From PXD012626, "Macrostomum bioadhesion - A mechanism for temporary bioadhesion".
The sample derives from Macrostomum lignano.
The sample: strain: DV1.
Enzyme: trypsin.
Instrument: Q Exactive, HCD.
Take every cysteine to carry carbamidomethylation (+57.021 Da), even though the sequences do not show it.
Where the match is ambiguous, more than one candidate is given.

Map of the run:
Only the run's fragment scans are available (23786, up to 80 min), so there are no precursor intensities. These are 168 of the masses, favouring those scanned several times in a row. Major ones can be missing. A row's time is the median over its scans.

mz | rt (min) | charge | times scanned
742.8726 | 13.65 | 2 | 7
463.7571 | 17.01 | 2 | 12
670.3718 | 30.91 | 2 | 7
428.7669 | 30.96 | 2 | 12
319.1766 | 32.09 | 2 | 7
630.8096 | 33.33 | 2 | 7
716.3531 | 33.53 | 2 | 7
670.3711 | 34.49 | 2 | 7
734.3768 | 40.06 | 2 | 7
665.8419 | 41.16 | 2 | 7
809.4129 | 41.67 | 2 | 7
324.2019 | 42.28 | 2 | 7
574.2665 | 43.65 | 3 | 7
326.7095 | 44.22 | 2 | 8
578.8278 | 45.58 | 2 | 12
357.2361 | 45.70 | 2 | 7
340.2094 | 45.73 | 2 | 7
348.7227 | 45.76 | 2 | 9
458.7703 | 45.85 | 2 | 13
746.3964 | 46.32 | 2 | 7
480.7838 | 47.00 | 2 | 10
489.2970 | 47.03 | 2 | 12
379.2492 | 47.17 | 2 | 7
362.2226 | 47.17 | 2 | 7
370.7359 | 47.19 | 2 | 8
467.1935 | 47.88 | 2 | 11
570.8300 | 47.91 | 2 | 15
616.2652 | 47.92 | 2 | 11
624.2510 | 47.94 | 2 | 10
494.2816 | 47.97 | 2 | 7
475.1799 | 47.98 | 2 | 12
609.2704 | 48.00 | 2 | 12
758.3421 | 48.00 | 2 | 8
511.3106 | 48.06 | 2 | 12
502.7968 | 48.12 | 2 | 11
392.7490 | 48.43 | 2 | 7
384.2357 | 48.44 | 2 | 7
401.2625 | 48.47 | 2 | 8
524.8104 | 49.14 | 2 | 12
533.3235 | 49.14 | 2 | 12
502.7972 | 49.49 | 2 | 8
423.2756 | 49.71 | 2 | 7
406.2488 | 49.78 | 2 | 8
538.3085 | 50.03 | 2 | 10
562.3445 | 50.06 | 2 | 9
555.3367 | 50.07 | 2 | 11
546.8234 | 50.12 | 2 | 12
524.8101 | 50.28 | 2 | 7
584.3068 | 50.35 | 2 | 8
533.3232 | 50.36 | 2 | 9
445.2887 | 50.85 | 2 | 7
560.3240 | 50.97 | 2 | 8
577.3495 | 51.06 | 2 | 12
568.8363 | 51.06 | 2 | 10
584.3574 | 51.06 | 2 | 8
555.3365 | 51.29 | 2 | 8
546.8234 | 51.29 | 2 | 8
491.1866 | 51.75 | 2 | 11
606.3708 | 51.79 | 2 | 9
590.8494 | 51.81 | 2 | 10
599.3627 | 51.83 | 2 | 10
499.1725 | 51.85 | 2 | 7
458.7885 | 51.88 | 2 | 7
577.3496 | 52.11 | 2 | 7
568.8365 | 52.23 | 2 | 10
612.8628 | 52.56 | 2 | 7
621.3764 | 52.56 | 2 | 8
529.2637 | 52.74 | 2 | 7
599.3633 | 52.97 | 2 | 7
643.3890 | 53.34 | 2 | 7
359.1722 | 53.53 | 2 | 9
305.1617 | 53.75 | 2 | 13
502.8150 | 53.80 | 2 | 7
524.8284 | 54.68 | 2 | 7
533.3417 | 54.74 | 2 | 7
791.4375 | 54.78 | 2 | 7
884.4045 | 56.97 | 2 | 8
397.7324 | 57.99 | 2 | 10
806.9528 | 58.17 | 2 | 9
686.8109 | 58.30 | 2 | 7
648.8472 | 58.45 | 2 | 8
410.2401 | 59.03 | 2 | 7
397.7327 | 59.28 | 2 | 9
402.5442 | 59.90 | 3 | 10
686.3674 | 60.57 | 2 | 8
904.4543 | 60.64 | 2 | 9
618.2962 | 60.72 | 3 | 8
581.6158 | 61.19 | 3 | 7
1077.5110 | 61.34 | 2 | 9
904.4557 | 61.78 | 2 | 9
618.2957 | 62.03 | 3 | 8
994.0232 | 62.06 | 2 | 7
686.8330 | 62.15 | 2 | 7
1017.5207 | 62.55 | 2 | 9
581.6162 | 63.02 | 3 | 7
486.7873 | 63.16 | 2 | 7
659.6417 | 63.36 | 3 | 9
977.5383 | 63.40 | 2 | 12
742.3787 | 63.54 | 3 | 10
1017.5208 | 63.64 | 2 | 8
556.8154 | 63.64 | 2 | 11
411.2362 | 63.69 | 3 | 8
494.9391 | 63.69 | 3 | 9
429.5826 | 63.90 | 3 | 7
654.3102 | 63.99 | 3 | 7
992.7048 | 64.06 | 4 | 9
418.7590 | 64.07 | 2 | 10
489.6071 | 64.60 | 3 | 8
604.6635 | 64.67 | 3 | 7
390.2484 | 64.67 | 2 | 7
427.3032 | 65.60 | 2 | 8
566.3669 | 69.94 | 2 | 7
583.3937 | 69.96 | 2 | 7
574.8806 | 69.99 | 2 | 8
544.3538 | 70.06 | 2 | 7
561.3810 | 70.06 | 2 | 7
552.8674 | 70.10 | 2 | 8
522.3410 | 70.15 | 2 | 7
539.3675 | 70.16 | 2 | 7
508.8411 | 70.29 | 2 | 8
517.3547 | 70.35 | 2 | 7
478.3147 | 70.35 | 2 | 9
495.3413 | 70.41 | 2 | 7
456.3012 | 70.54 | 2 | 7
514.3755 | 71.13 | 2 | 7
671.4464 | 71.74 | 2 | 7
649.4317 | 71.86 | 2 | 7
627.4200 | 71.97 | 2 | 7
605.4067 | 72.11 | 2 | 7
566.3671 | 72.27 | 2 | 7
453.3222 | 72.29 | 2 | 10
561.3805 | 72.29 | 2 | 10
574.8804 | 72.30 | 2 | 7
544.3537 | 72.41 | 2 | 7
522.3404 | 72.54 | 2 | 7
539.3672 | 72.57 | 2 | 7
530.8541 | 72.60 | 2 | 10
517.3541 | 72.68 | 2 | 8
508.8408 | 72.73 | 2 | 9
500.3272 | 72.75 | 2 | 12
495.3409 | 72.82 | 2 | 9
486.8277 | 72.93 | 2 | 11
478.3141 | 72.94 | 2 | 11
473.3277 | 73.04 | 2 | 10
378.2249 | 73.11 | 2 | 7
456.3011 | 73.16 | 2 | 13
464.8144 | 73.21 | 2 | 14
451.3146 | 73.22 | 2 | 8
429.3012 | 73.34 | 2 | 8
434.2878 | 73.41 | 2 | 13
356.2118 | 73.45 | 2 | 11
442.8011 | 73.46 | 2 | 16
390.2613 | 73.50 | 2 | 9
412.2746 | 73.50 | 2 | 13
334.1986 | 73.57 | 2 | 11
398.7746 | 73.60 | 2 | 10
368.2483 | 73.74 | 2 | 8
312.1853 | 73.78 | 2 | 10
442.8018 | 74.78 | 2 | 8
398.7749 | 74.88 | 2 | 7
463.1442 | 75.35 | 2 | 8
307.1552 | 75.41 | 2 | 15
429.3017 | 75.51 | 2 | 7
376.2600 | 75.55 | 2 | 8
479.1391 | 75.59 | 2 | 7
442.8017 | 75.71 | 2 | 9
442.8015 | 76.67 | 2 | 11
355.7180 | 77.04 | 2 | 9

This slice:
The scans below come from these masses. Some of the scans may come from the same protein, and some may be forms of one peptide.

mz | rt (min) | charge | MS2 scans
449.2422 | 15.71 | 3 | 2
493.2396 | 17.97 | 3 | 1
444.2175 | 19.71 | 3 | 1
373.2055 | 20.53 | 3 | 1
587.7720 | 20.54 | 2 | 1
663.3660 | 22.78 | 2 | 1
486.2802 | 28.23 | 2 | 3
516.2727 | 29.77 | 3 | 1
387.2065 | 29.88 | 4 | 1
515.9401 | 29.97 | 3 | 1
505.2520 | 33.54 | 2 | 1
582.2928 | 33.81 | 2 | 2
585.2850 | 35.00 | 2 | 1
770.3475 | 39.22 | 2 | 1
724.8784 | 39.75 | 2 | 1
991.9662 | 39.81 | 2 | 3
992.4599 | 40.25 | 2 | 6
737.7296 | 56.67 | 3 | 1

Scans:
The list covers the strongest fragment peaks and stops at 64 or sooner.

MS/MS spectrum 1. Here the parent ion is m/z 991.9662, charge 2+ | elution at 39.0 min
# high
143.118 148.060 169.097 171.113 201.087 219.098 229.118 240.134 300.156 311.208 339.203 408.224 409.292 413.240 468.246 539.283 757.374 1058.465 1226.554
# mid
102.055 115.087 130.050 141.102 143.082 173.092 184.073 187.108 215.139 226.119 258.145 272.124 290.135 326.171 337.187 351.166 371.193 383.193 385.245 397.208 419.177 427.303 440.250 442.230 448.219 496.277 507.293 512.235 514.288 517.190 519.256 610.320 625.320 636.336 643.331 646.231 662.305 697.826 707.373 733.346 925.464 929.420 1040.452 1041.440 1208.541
ID: AVEITENGDEPAPAAVEAAE
Assignment confidence: 50%
Other contenders: AVELTENGDEPAPAAVEAAE (50%)
Source protein: Troponin T (BOX15_Mlig023512g1, A0A267FH39)
Assignments under the best match: 148.060 is y1; 219.098 is y2; 290.135 is y3; 419.177 is y4; 925.464 is y10; 171.113 is b2; 300.156 is b3; 413.240 is b4; 514.288 is b5; 643.331 is b6; 757.374 is b7; 929.420 is b9; 1058.465 is b10; 1226.554 is b12; 130.050 is y1-H2O; 201.087 is y2-H2O; 272.124 is y3-H2O; 496.277 is b5-H2O; 625.320 is b6-H2O; 1040.452 is b10-H2O; 1041.440 is b10-NH3; 1208.541 is b12-H2O; 143.118 is a2; 385.245 is a4; 115.087 is AA-CO internal; 141.102 is PA-CO internal; 143.082 is AA internal; 169.097 is PA internal; 215.139 is IT internal; 229.118 is VE internal; 240.134 is APA internal; 337.187 is PAPA internal; 339.203 is PAAV internal; 371.193 is AAVE internal; 408.224 is PAPAA internal; 468.246 is PAAVE internal; 507.293 is PAPAAV internal; 539.283 is PAAVEA internal; 102.055 is imm(E)

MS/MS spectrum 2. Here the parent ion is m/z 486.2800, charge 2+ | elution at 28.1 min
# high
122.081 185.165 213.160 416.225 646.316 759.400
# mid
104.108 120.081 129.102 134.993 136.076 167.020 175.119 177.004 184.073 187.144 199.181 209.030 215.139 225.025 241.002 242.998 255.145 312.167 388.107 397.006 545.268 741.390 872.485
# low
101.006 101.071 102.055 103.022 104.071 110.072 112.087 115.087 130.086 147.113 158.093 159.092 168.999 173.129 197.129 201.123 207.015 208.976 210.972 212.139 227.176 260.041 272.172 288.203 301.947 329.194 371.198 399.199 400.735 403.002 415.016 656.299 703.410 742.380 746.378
ID: VILTESGPR
Assignment confidence: 95%
Other contenders: IVLTESGPR (5%)
Source protein: Troponin T (BOX15_Mlig023512g1, A0A267FH39)
Assignments under the best match: 175.119 is y1; 272.172 is y2; 329.194 is y3; 416.225 is y4; 545.268 is y5; 646.316 is y6; 759.400 is y7; 872.485 is y8; 213.160 is b2; 158.093 is y1-NH3; 255.145 is y2-NH3; 312.167 is y3-NH3; 399.199 is y4-NH3; 741.390 is y7-H2O; 742.380 is y7-NH3; 371.198 is y7-H2O++; 185.165 is a2; 187.144 is LT-CO internal; 197.129 is LT-H2O internal; 199.181 is IL-CO internal; 215.139 is LT internal; 227.176 is IL internal; 102.055 is imm(E); 112.087 is imm(R-NH3)

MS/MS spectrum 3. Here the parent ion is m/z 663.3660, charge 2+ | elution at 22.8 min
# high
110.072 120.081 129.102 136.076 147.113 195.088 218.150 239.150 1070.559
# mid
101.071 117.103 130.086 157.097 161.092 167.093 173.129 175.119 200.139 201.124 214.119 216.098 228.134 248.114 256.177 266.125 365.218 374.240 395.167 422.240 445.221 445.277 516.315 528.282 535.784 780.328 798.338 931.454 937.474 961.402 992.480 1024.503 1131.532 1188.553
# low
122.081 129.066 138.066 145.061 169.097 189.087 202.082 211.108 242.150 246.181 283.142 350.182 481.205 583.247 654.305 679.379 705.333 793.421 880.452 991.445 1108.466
ID: VRPAELSQAAQR
Assignment confidence: 60%
Other contenders: none of these (40%)
Source protein: Mitochondrial processing peptidase beta subunit (A0A1I8IPP0), if the peptide is right
Assignments: 175.119 is y1; 1070.559 is y10; 535.784 is y10++; 256.177 is b2; 239.150 is b2-NH3; 101.071 is imm(Q)
Probable second peptide in the scan: HGAETSSQYFAK (2+), giving 147.113 is y1; 195.088 is b2; 218.150 is y2; 266.125 is b3; 365.218 is y3; 395.167 is b4; 528.282 is y4; 583.247 is b6; 798.338 is b8; 931.454 is y8; 961.402 is b9; 1108.466 is b10; 1131.532 is y10; 1188.553 is y11

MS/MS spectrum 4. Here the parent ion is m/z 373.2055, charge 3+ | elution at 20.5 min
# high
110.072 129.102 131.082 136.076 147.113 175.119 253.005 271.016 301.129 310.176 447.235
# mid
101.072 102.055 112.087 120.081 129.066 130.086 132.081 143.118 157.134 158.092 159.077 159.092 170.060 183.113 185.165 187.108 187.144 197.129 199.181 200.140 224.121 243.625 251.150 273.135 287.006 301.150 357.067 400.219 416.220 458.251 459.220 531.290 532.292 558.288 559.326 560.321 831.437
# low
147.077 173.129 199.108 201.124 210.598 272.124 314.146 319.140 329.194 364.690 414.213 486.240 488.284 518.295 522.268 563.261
ID: SAKGDVLHYK
Assignment confidence: 99%
Source protein: Peptidyl-prolyl cis-trans isomerase (BOX15_Mlig012324g1, A0A267GXI0)
Assignments: 147.113 is y1; 310.176 is y2; 447.235 is y3; 224.121 is y3++; 560.321 is y4; 831.437 is y7; 416.220 is y7++; 159.077 is b2; 459.220 is b5; 558.288 is b6; 129.102 is y1-H2O; 130.086 is y1-NH3; 147.077 is y2-NH3++; 131.082 is a2; 272.124 is GDV internal; 301.150 is KGD internal; 400.219 is KGDV internal; 414.213 is LHY internal; 110.072 is imm(H); 136.076 is imm(Y)

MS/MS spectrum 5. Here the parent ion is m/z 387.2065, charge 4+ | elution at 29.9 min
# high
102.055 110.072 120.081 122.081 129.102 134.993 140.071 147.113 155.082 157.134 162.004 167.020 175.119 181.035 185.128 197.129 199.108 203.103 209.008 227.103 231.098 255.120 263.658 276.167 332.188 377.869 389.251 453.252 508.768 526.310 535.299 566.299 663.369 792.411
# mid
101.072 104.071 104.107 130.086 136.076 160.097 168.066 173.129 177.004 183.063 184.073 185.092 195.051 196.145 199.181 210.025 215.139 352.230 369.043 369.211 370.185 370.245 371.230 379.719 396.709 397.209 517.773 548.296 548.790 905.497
ID: ALTEPEIEHHLTR
Assignment confidence: 99%
Source protein: Proteasome subunit alpha type (A0A1I8IQN0)
Assignments: 175.119 is y1; 276.167 is y2; 389.251 is y3; 526.310 is y4; 263.658 is y4++; 663.369 is y5; 332.188 is y5++; 792.411 is y6; 396.709 is y6++; 905.497 is y7; 453.252 is y7++; 517.773 is y8++; 566.299 is y9++; 377.869 is y9+++; 185.128 is b2; 508.768 is y8-H2O++; 397.209 is b4-H2O; 157.134 is a2; 102.055 is imm(E); 110.072 is imm(H)

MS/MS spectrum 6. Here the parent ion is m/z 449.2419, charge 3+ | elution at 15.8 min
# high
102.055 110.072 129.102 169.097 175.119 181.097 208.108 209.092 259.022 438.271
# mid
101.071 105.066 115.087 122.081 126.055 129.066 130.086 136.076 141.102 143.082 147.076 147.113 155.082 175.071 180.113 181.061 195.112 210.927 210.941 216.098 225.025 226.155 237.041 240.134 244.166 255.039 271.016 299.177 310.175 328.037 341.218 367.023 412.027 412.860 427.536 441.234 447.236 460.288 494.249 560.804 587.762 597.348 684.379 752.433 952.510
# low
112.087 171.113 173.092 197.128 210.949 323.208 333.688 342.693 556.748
ID: QPPAAEGEKPPPK
Assignment confidence: 99%
Source protein: AAA+ ATPase domain-containing protein (BOX15_Mlig002924g1, A0A267E0A1)
Assignments: 147.113 is y1; 244.166 is y2; 341.218 is y3; 171.113 is y3++; 438.271 is y4; 752.433 is y7; 952.510 is y9; 560.804 is y11++; 129.102 is y1-H2O; 130.086 is y1-NH3; 226.155 is y2-H2O; 323.208 is y3-H2O; 208.108 is b2-H2O; 209.092 is b2-NH3; 447.236 is b5-H2O; 494.249 is b10-H2O++; 101.071 is a1; 240.134 is PAA internal; 102.055 is imm(E)

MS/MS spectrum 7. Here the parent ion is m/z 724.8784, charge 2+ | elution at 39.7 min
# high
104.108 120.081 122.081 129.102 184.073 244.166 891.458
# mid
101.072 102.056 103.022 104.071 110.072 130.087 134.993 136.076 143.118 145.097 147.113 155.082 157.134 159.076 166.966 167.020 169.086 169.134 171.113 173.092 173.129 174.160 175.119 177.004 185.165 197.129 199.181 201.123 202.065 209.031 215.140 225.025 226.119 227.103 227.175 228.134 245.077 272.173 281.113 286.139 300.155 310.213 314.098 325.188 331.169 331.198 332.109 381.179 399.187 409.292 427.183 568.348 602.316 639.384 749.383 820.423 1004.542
ID: ATASNLAAFAEASPK
Assignment confidence: 90%
Source protein: C-type lectin domain-containing protein (A0A1I8IMI4)
Assignments: 147.113 is y1; 244.166 is y2; 331.198 is y3; 602.316 is y6; 749.383 is y7; 820.423 is y8; 891.458 is y9; 1004.542 is y10; 173.092 is b2; 129.102 is y1-H2O; 130.087 is y1-NH3; 155.082 is b2-H2O; 226.119 is b3-H2O; 145.097 is a2; 102.056 is imm(E); 120.081 is imm(F)

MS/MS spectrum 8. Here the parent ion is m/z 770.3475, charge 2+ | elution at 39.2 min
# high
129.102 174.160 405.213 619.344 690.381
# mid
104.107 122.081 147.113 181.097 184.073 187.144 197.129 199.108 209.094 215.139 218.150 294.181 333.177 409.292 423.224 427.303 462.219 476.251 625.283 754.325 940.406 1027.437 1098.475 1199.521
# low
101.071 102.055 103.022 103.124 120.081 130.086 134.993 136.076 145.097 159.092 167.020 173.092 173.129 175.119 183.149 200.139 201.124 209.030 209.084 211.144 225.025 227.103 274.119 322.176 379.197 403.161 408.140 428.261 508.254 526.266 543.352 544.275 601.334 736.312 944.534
ID: no confident match

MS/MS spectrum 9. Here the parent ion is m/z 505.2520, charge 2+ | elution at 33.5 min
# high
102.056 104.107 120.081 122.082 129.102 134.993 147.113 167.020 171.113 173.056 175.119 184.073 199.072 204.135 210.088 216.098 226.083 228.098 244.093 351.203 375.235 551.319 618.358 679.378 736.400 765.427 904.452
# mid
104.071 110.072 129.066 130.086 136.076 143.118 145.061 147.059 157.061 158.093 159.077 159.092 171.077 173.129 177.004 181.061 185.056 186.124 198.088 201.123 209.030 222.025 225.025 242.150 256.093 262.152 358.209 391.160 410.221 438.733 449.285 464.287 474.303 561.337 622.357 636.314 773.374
ID: DGTGGASIFGK
Assignment confidence: 99%
Source protein: Peptidyl-prolyl cis-trans isomerase (BOX15_Mlig012324g1, A0A267GXI0)
Assignments: 147.113 is y1; 204.135 is y2; 351.203 is y3; 464.287 is y4; 551.319 is y5; 622.357 is y6; 679.378 is y7; 736.400 is y8; 173.056 is b2; 129.102 is y1-H2O; 130.086 is y1-NH3; 186.124 is y2-H2O; 410.221 is y9-H2O++; 438.733 is y10-H2O++; 256.093 is b3-H2O; 145.061 is a2; 198.088 is GTG-H2O internal; 216.098 is GTG internal; 120.081 is imm(F)
Probable second peptide in the scan: NEFGSVISR (2+), giving 175.119 is y1; 244.093 is b2; 262.152 is y2; 375.235 is y3; 391.160 is b3; 474.303 is y4; 561.337 is y5; 618.358 is y6; 765.427 is y7

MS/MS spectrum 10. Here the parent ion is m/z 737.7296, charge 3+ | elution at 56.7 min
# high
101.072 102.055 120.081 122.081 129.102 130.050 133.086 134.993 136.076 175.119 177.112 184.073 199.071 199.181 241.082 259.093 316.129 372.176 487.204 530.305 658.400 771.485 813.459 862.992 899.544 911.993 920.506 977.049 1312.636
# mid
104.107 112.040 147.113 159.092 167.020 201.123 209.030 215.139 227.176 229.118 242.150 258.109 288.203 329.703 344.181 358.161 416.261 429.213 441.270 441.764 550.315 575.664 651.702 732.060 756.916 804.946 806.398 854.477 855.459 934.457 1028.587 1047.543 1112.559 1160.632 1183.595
ID: [Acetyl]-SELDVLRQEAEQLKNQIR
Assignment confidence: 99%
Source protein: Guanine nucleotide-binding protein subunit beta (A0A1I8GCN0)
Assignments: 175.119 is y1; 288.203 is y2; 416.261 is y3; 530.305 is y4; 658.400 is y5; 329.703 is y5++; 771.485 is y6; 899.544 is y7; 1028.587 is y8; 550.315 is y9++; 756.916 is y12++; 813.459 is y13++; 862.992 is y14++; 920.506 is y15++; 977.049 is y16++; 651.702 is y16+++; 130.050 is b1; 259.093 is b2; 372.176 is b3; 487.204 is b4; 855.459 is b7; 1112.559 is b9; 1183.595 is b10; 1312.636 is b11; 441.764 is y7-NH3++; 804.946 is y13-NH3++; 854.477 is y14-NH3++; 911.993 is y15-NH3++; 241.082 is b2-H2O; 102.055 is a1; 344.181 is a3; 732.060 is precursor-NH3+++; 201.123 is LD-CO internal; 229.118 is LD internal; 242.150 is QL internal; 258.109 is QE internal; 358.161 is ELD internal; 441.270 is LDVL internal; 101.072 is imm(Q)

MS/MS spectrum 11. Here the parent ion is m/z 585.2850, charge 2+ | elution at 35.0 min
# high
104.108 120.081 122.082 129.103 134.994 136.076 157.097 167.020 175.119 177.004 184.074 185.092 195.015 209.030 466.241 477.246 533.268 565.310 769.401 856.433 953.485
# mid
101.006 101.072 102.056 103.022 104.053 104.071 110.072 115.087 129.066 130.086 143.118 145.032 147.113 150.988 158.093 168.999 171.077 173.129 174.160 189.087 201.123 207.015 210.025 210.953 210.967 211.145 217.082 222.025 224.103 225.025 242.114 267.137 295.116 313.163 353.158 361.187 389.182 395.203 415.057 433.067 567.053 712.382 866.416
ID: TDPSGFVAGYR
Assignment confidence: 99%
Source protein: Proteasome subunit alpha type (A0A1I8IQN0)
Assignments: 175.119 is y1; 395.203 is y3; 466.241 is y4; 565.310 is y5; 712.382 is y6; 769.401 is y7; 856.433 is y8; 953.485 is y9; 477.246 is y9++; 217.082 is b2; 158.093 is y1-NH3; 189.087 is a2; 224.103 is PSG-H2O internal; 242.114 is PSG internal; 389.182 is PSGF internal; 120.081 is imm(F); 136.076 is imm(Y)

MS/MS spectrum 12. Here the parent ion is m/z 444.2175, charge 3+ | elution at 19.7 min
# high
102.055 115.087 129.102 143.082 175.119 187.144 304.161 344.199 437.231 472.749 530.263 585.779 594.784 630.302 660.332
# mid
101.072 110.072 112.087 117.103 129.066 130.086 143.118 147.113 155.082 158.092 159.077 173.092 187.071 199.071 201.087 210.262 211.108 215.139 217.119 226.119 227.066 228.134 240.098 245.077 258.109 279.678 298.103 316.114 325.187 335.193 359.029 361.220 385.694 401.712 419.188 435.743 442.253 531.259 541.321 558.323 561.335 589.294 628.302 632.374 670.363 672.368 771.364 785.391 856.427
ID: AAEDAADEVQRR
Assignment confidence: 99%
Source protein: Surfeit locus protein 4 homolog (BOX15_Mlig005469g1, A0A267DJT2)
Assignments: 175.119 is y1; 279.678 is y4++; 344.199 is y5++; 401.712 is y6++; 437.231 is y7++; 472.749 is y8++; 530.263 is y9++; 594.784 is y10++; 630.302 is y11++; 143.082 is b2; 158.092 is y1-NH3; 442.253 is y3-NH3; 541.321 is y4-NH3; 670.363 is y5-NH3; 335.193 is y5-H2O++; 785.391 is y6-NH3; 856.427 is y7-NH3; 585.779 is y10-H2O++; 115.087 is a2; 159.077 is DA-CO internal; 173.092 is AE-CO internal; 187.071 is DA internal; 201.087 is AE internal; 227.066 is ED-H2O internal; 228.134 is VQ internal; 245.077 is ED internal; 258.109 is DAA internal; 298.103 is AED-H2O internal; 316.114 is AED internal; 101.072 is imm(Q); 102.055 is imm(E); 112.087 is imm(R-NH3)

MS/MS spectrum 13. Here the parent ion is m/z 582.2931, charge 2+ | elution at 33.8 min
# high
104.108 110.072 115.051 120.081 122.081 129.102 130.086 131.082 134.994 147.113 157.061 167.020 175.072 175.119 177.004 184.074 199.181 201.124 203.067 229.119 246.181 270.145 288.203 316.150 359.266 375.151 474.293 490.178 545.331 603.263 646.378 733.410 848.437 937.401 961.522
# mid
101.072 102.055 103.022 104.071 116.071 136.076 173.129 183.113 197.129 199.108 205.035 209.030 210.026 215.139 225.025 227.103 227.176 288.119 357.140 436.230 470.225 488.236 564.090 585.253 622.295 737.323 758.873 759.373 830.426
ID: SDLDSTADLVK
Assignment confidence: 99%
Source protein: Peptidyl-prolyl cis-trans isomerase (BOX15_Mlig012324g1, A0A267GXI0)
Assignments: 147.113 is y1; 246.181 is y2; 359.266 is y3; 474.293 is y4; 545.331 is y5; 646.378 is y6; 733.410 is y7; 848.437 is y8; 961.522 is y9; 203.067 is b2; 316.150 is b3; 129.102 is y1-H2O; 130.086 is y1-NH3; 830.426 is y8-H2O; 175.072 is a2; 288.119 is TAD internal; 375.151 is DSTA internal

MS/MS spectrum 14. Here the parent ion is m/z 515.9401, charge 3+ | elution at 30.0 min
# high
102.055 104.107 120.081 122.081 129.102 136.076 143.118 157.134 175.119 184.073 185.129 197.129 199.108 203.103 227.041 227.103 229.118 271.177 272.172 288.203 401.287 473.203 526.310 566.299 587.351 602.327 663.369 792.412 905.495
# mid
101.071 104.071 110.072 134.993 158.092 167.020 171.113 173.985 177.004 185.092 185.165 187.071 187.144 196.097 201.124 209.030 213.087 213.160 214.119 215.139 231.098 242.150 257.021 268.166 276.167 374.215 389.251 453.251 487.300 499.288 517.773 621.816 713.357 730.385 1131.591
Same neutral mass as scan 5, at another charge and at about the same time. Recurring here: that scan's y3, y4, y5, y6, y7, y7++, y8++ and y9++.
ID: ALTEPEIEHHLTR
Assignment confidence: 99%
Source protein: Proteasome subunit alpha type (A0A1I8IQN0)
Assignments: 175.119 is y1; 276.167 is y2; 389.251 is y3; 526.310 is y4; 663.369 is y5; 792.412 is y6; 905.495 is y7; 453.251 is y7++; 517.773 is y8++; 1131.591 is y9; 566.299 is y9++; 185.129 is b2; 158.092 is y1-NH3; 621.816 is y10-H2O++; 268.166 is b3-H2O; 157.134 is a2; 102.055 is imm(E); 110.072 is imm(H)

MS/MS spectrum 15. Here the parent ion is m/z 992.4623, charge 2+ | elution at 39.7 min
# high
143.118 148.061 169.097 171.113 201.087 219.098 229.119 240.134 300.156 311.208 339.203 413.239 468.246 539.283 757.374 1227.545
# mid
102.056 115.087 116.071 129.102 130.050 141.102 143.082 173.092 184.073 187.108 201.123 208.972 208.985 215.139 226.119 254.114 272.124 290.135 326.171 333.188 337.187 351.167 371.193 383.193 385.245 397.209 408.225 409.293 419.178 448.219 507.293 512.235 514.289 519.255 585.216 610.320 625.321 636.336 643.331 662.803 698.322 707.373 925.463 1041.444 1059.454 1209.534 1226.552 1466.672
ID: AVEITEN[Deamidated]GDEPAPAAVEAAE
Assignment confidence: 45%
Other contenders: AVELTEN[Deamidated]GDEPAPAAVEAAE (45%)
Source protein: Troponin T (BOX15_Mlig023512g1, A0A267FH39)
Assignments under the best match: 148.061 is y1; 219.098 is y2; 290.135 is y3; 419.178 is y4; 757.374 is y8; 925.463 is y10; 1226.552 is y13; 171.113 is b2; 300.156 is b3; 413.239 is b4; 514.289 is b5; 643.331 is b6; 1059.454 is b10; 1227.545 is b12; 1466.672 is b15; 130.050 is y1-H2O; 201.087 is y2-H2O; 272.124 is y3-H2O; 625.321 is b6-H2O; 1041.444 is b10-H2O; 1209.534 is b12-H2O; 143.118 is a2; 385.245 is a4; 115.087 is AA-CO internal; 141.102 is PA-CO internal; 143.082 is AA internal; 169.097 is PA internal; 201.123 is VE-CO internal; 215.139 is IT internal; 229.119 is VE internal; 240.134 is APA internal; 337.187 is PAPA internal; 339.203 is PAAV internal; 371.193 is AAVE internal; 408.225 is PAPAA internal; 468.246 is PAAVE internal; 507.293 is PAPAAV internal; 539.283 is PAAVEA internal; 102.056 is imm(E)

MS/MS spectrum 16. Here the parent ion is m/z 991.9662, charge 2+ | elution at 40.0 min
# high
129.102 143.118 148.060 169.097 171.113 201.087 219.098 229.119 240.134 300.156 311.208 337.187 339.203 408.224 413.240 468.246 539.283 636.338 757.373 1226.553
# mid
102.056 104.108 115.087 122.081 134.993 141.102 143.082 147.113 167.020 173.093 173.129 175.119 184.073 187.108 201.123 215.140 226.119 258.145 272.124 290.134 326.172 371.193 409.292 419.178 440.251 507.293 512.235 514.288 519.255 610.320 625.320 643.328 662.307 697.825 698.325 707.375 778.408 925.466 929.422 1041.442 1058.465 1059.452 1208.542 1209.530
ID: AVEITENGDEPAPAAVEAAE
Assignment confidence: 50%
Other contenders: AVELTENGDEPAPAAVEAAE (50%)
Source protein: Troponin T (BOX15_Mlig023512g1, A0A267FH39)
Assignments under the best match: 148.060 is y1; 219.098 is y2; 290.134 is y3; 419.178 is y4; 925.466 is y10; 171.113 is b2; 300.156 is b3; 413.240 is b4; 514.288 is b5; 643.328 is b6; 757.373 is b7; 929.422 is b9; 1058.465 is b10; 1226.553 is b12; 201.087 is y2-H2O; 272.124 is y3-H2O; 625.320 is b6-H2O; 1041.442 is b10-NH3; 1208.542 is b12-H2O; 1209.530 is b12-NH3; 143.118 is a2; 115.087 is AA-CO internal; 141.102 is PA-CO internal; 143.082 is AA internal; 169.097 is PA internal; 201.123 is VE-CO internal; 215.140 is IT internal; 229.119 is VE internal; 240.134 is APA internal; 337.187 is PAPA internal; 339.203 is PAAV internal; 371.193 is AAVE internal; 408.224 is PAPAA internal; 468.246 is PAAVE internal; 507.293 is PAPAAV internal; 539.283 is PAAVEA internal; 102.056 is imm(E)

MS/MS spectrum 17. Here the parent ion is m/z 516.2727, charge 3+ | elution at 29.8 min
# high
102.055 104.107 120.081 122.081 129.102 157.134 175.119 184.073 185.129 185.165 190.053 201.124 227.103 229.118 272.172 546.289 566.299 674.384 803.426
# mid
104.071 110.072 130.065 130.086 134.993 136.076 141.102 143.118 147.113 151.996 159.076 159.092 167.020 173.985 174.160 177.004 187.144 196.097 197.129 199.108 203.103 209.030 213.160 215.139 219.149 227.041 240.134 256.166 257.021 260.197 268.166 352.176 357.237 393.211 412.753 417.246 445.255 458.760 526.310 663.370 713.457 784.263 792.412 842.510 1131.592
ID: ALTEPEIEHHLTR picked at isotope +1
Assignment confidence: 99%
Source protein: Proteasome subunit alpha type (A0A1I8IQN0)
Assignments: 175.119 is y1; 526.310 is y4; 663.370 is y5; 792.412 is y6; 1131.592 is y9; 566.299 is y9++; 185.129 is b2; 268.166 is b3-H2O; 157.134 is a2; 102.055 is imm(E); 110.072 is imm(H)

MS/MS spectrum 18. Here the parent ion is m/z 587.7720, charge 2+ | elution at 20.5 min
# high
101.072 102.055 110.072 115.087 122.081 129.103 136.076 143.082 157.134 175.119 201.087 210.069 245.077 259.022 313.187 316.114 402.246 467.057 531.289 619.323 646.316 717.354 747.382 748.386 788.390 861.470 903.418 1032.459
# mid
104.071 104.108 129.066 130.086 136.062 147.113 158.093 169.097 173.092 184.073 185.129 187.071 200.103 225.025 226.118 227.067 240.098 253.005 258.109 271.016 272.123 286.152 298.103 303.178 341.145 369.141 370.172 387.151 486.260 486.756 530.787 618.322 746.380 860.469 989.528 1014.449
ID: AAEDAADEVQR
Assignment confidence: 99%
Source protein: Surfeit locus protein 4 homolog (BOX15_Mlig005469g1, A0A267DJT2)
Assignments: 175.119 is y1; 303.178 is y2; 402.246 is y3; 531.289 is y4; 646.316 is y5; 717.354 is y6; 788.390 is y7; 903.418 is y8; 1032.459 is y9; 143.082 is b2; 272.123 is b3; 387.151 is b4; 158.093 is y1-NH3; 286.152 is y2-NH3; 1014.449 is y9-H2O; 369.141 is b4-H2O; 115.087 is a2; 173.092 is AE-CO internal; 187.071 is DA internal; 201.087 is AE internal; 227.067 is ED-H2O internal; 245.077 is ED internal; 258.109 is DAA internal; 298.103 is AED-H2O internal; 316.114 is AED internal; 101.072 is imm(Q); 102.055 is imm(E)

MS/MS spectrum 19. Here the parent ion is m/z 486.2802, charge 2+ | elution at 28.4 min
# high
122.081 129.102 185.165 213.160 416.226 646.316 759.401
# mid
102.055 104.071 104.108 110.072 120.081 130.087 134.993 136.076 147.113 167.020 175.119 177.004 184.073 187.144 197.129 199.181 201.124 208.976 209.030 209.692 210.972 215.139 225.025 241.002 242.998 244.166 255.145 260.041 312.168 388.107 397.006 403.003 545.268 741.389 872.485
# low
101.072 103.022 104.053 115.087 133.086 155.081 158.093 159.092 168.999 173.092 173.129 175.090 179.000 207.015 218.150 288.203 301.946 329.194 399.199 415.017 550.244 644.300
Same precursor as scan 2 and at about the same time. Shared peaks include that scan's b2, y1, y3, y4, y5, y6, y7 and y8.
ID: VILTESGPR
Assignment confidence: 95%
Other contenders: IVLTESGPR (5%)
Source protein: Troponin T (BOX15_Mlig023512g1, A0A267FH39)
Assignments under the best match: 175.119 is y1; 329.194 is y3; 416.226 is y4; 545.268 is y5; 646.316 is y6; 759.401 is y7; 872.485 is y8; 213.160 is b2; 158.093 is y1-NH3; 255.145 is y2-NH3; 312.168 is y3-NH3; 399.199 is y4-NH3; 741.389 is y7-H2O; 185.165 is a2; 155.081 is GP internal; 187.144 is LT-CO internal; 197.129 is LT-H2O internal; 215.139 is LT internal; 102.055 is imm(E)

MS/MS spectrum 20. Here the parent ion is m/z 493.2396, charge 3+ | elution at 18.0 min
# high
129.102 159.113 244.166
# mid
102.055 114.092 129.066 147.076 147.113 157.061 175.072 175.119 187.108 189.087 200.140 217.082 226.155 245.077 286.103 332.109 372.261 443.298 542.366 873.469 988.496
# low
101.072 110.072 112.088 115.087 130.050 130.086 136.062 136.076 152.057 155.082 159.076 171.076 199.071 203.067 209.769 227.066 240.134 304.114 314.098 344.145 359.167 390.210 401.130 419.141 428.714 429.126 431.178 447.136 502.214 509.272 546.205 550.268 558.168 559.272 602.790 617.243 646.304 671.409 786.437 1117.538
ID: SVSSEDSDEVAKPK
Assignment confidence: 99%
Source protein: Peptidyl-prolyl cis-trans isomerase (BOX15_Mlig012324g1, A0A267GXI0)
Assignments: 147.113 is y1; 244.166 is y2; 372.261 is y3; 443.298 is y4; 542.366 is y5; 671.409 is y6; 786.437 is y7; 873.469 is y8; 988.496 is y9; 1117.538 is y10; 559.272 is y10++; 602.790 is y11++; 646.304 is y12++; 187.108 is b2; 129.102 is y1-H2O; 130.086 is y1-NH3; 226.155 is y2-H2O; 550.268 is y10-H2O++; 159.113 is a2; 147.076 is SS-CO internal; 157.061 is SS-H2O internal; 175.072 is SS internal; 189.087 is SE-CO internal; 199.071 is SE-H2O internal; 200.140 is AK internal; 203.067 is DS internal; 217.082 is SE internal; 227.066 is ED-H2O internal; 245.077 is ED internal; 286.103 is SSE-H2O internal; 304.114 is SSE internal; 314.098 is SED-H2O internal; 332.109 is SED internal; 344.145 is DEV internal; 419.141 is SSED internal; 431.178 is SDEV internal; 447.136 is EDSD internal; 102.055 is imm(E)

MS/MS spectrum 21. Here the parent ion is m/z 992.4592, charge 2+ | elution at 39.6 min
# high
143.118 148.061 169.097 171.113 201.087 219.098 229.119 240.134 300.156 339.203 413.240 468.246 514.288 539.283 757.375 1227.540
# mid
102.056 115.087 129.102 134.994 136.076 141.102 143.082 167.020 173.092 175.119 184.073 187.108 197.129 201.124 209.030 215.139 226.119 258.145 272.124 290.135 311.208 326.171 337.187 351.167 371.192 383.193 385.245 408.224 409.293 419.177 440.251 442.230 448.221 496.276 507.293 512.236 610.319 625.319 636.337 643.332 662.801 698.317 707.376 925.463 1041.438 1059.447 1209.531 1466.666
ID: AVEITEN[Deamidated]GDEPAPAAVEAAE
Assignment confidence: 50%
Other contenders: AVELTEN[Deamidated]GDEPAPAAVEAAE (50%)
Source protein: Troponin T (BOX15_Mlig023512g1, A0A267FH39)
Assignments under the best match: 148.061 is y1; 219.098 is y2; 290.135 is y3; 419.177 is y4; 757.375 is y8; 925.463 is y10; 171.113 is b2; 300.156 is b3; 413.240 is b4; 514.288 is b5; 643.332 is b6; 1059.447 is b10; 1227.540 is b12; 1466.666 is b15; 201.087 is y2-H2O; 272.124 is y3-H2O; 496.276 is b5-H2O; 625.319 is b6-H2O; 1041.438 is b10-H2O; 1209.531 is b12-H2O; 143.118 is a2; 385.245 is a4; 115.087 is AA-CO internal; 141.102 is PA-CO internal; 143.082 is AA internal; 169.097 is PA internal; 197.129 is IT-H2O internal; 201.124 is VE-CO internal; 215.139 is IT internal; 229.119 is VE internal; 240.134 is APA internal; 337.187 is PAPA internal; 339.203 is PAAV internal; 371.192 is AAVE internal; 408.224 is PAPAA internal; 468.246 is PAAVE internal; 507.293 is PAPAAV internal; 539.283 is PAAVEA internal; 102.056 is imm(E)

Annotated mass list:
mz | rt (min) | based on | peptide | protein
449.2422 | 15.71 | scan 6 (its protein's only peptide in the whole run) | QPPAAEGEKPPPK | AAA+ ATPase domain-containing protein (A0A267E0A1) (rests on one peptide)
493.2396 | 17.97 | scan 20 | SVSSEDSDEVAKPK | Peptidyl-prolyl cis-trans isomerase (A0A267GXI0)
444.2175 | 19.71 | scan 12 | AAEDAADEVQRR | Surfeit locus protein 4 homolog (A0A267DJT2)
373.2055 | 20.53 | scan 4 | SAKGDVLHYK | Peptidyl-prolyl cis-trans isomerase (A0A267GXI0)
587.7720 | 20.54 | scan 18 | AAEDAADEVQR | Surfeit locus protein 4 homolog (A0A267DJT2)
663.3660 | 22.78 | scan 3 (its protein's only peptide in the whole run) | VRPAELSQAAQR (uncertain) | Mitochondrial processing peptidase beta subunit (A0A1I8IPP0), if the peptide is right (rests on one peptide)
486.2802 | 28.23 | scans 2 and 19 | VILTESGPR | Troponin T (A0A267FH39)
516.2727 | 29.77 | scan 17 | ALTEPEIEHHLTR picked at isotope +1 | Proteasome subunit alpha type (A0A1I8IQN0)
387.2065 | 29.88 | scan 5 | ALTEPEIEHHLTR | Proteasome subunit alpha type (A0A1I8IQN0)
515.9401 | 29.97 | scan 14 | ALTEPEIEHHLTR | Proteasome subunit alpha type (A0A1I8IQN0)
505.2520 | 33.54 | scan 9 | DGTGGASIFGK | Peptidyl-prolyl cis-trans isomerase (A0A267GXI0)
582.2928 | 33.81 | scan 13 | SDLDSTADLVK | Peptidyl-prolyl cis-trans isomerase (A0A267GXI0)
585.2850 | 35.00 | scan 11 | TDPSGFVAGYR | Proteasome subunit alpha type (A0A1I8IQN0)
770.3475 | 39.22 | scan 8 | not assigned | -
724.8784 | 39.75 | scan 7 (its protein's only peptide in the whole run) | ATASNLAAFAEASPK | C-type lectin domain-containing protein (A0A1I8IMI4) (rests on one peptide)
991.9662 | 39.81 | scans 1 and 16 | AVEITENGDEPAPAAVEAAE (I or L uncertain) | Troponin T (A0A267FH39)
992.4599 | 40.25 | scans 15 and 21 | AVEITEN[Deamidated]GDEPAPAAVEAAE (I or L uncertain) | Troponin T (A0A267FH39)
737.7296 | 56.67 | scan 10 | [Acetyl]-SELDVLRQEAEQLKNQIR | Guanine nucleotide-binding protein subunit beta (A0A1I8GCN0)

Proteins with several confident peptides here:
- Scans 1, 2, 15, 16, 19 and 21: 2 peptides of Troponin T (BOX15_Mlig023512g1, A0A267FH39). These scans cover residues 334-362 of its 362 residues.
- Scans 4, 9, 13 and 20: 4 peptides of Peptidyl-prolyl cis-trans isomerase (BOX15_Mlig012324g1, A0A267GXI0). These scans cover residues 23-36, 88-97, 119-129 and 225-235 of its 238 residues.
- Scans 5, 11, 14 and 17: 2 peptides of Proteasome subunit alpha type (A0A1I8IQN0). These scans cover residues 155-165 and 230-242 of its 247 residues.
- Scans 12 and 18: 2 peptides of Surfeit locus protein 4 homolog (BOX15_Mlig005469g1, A0A267DJT2). These scans cover residues 15-26 of its 277 residues.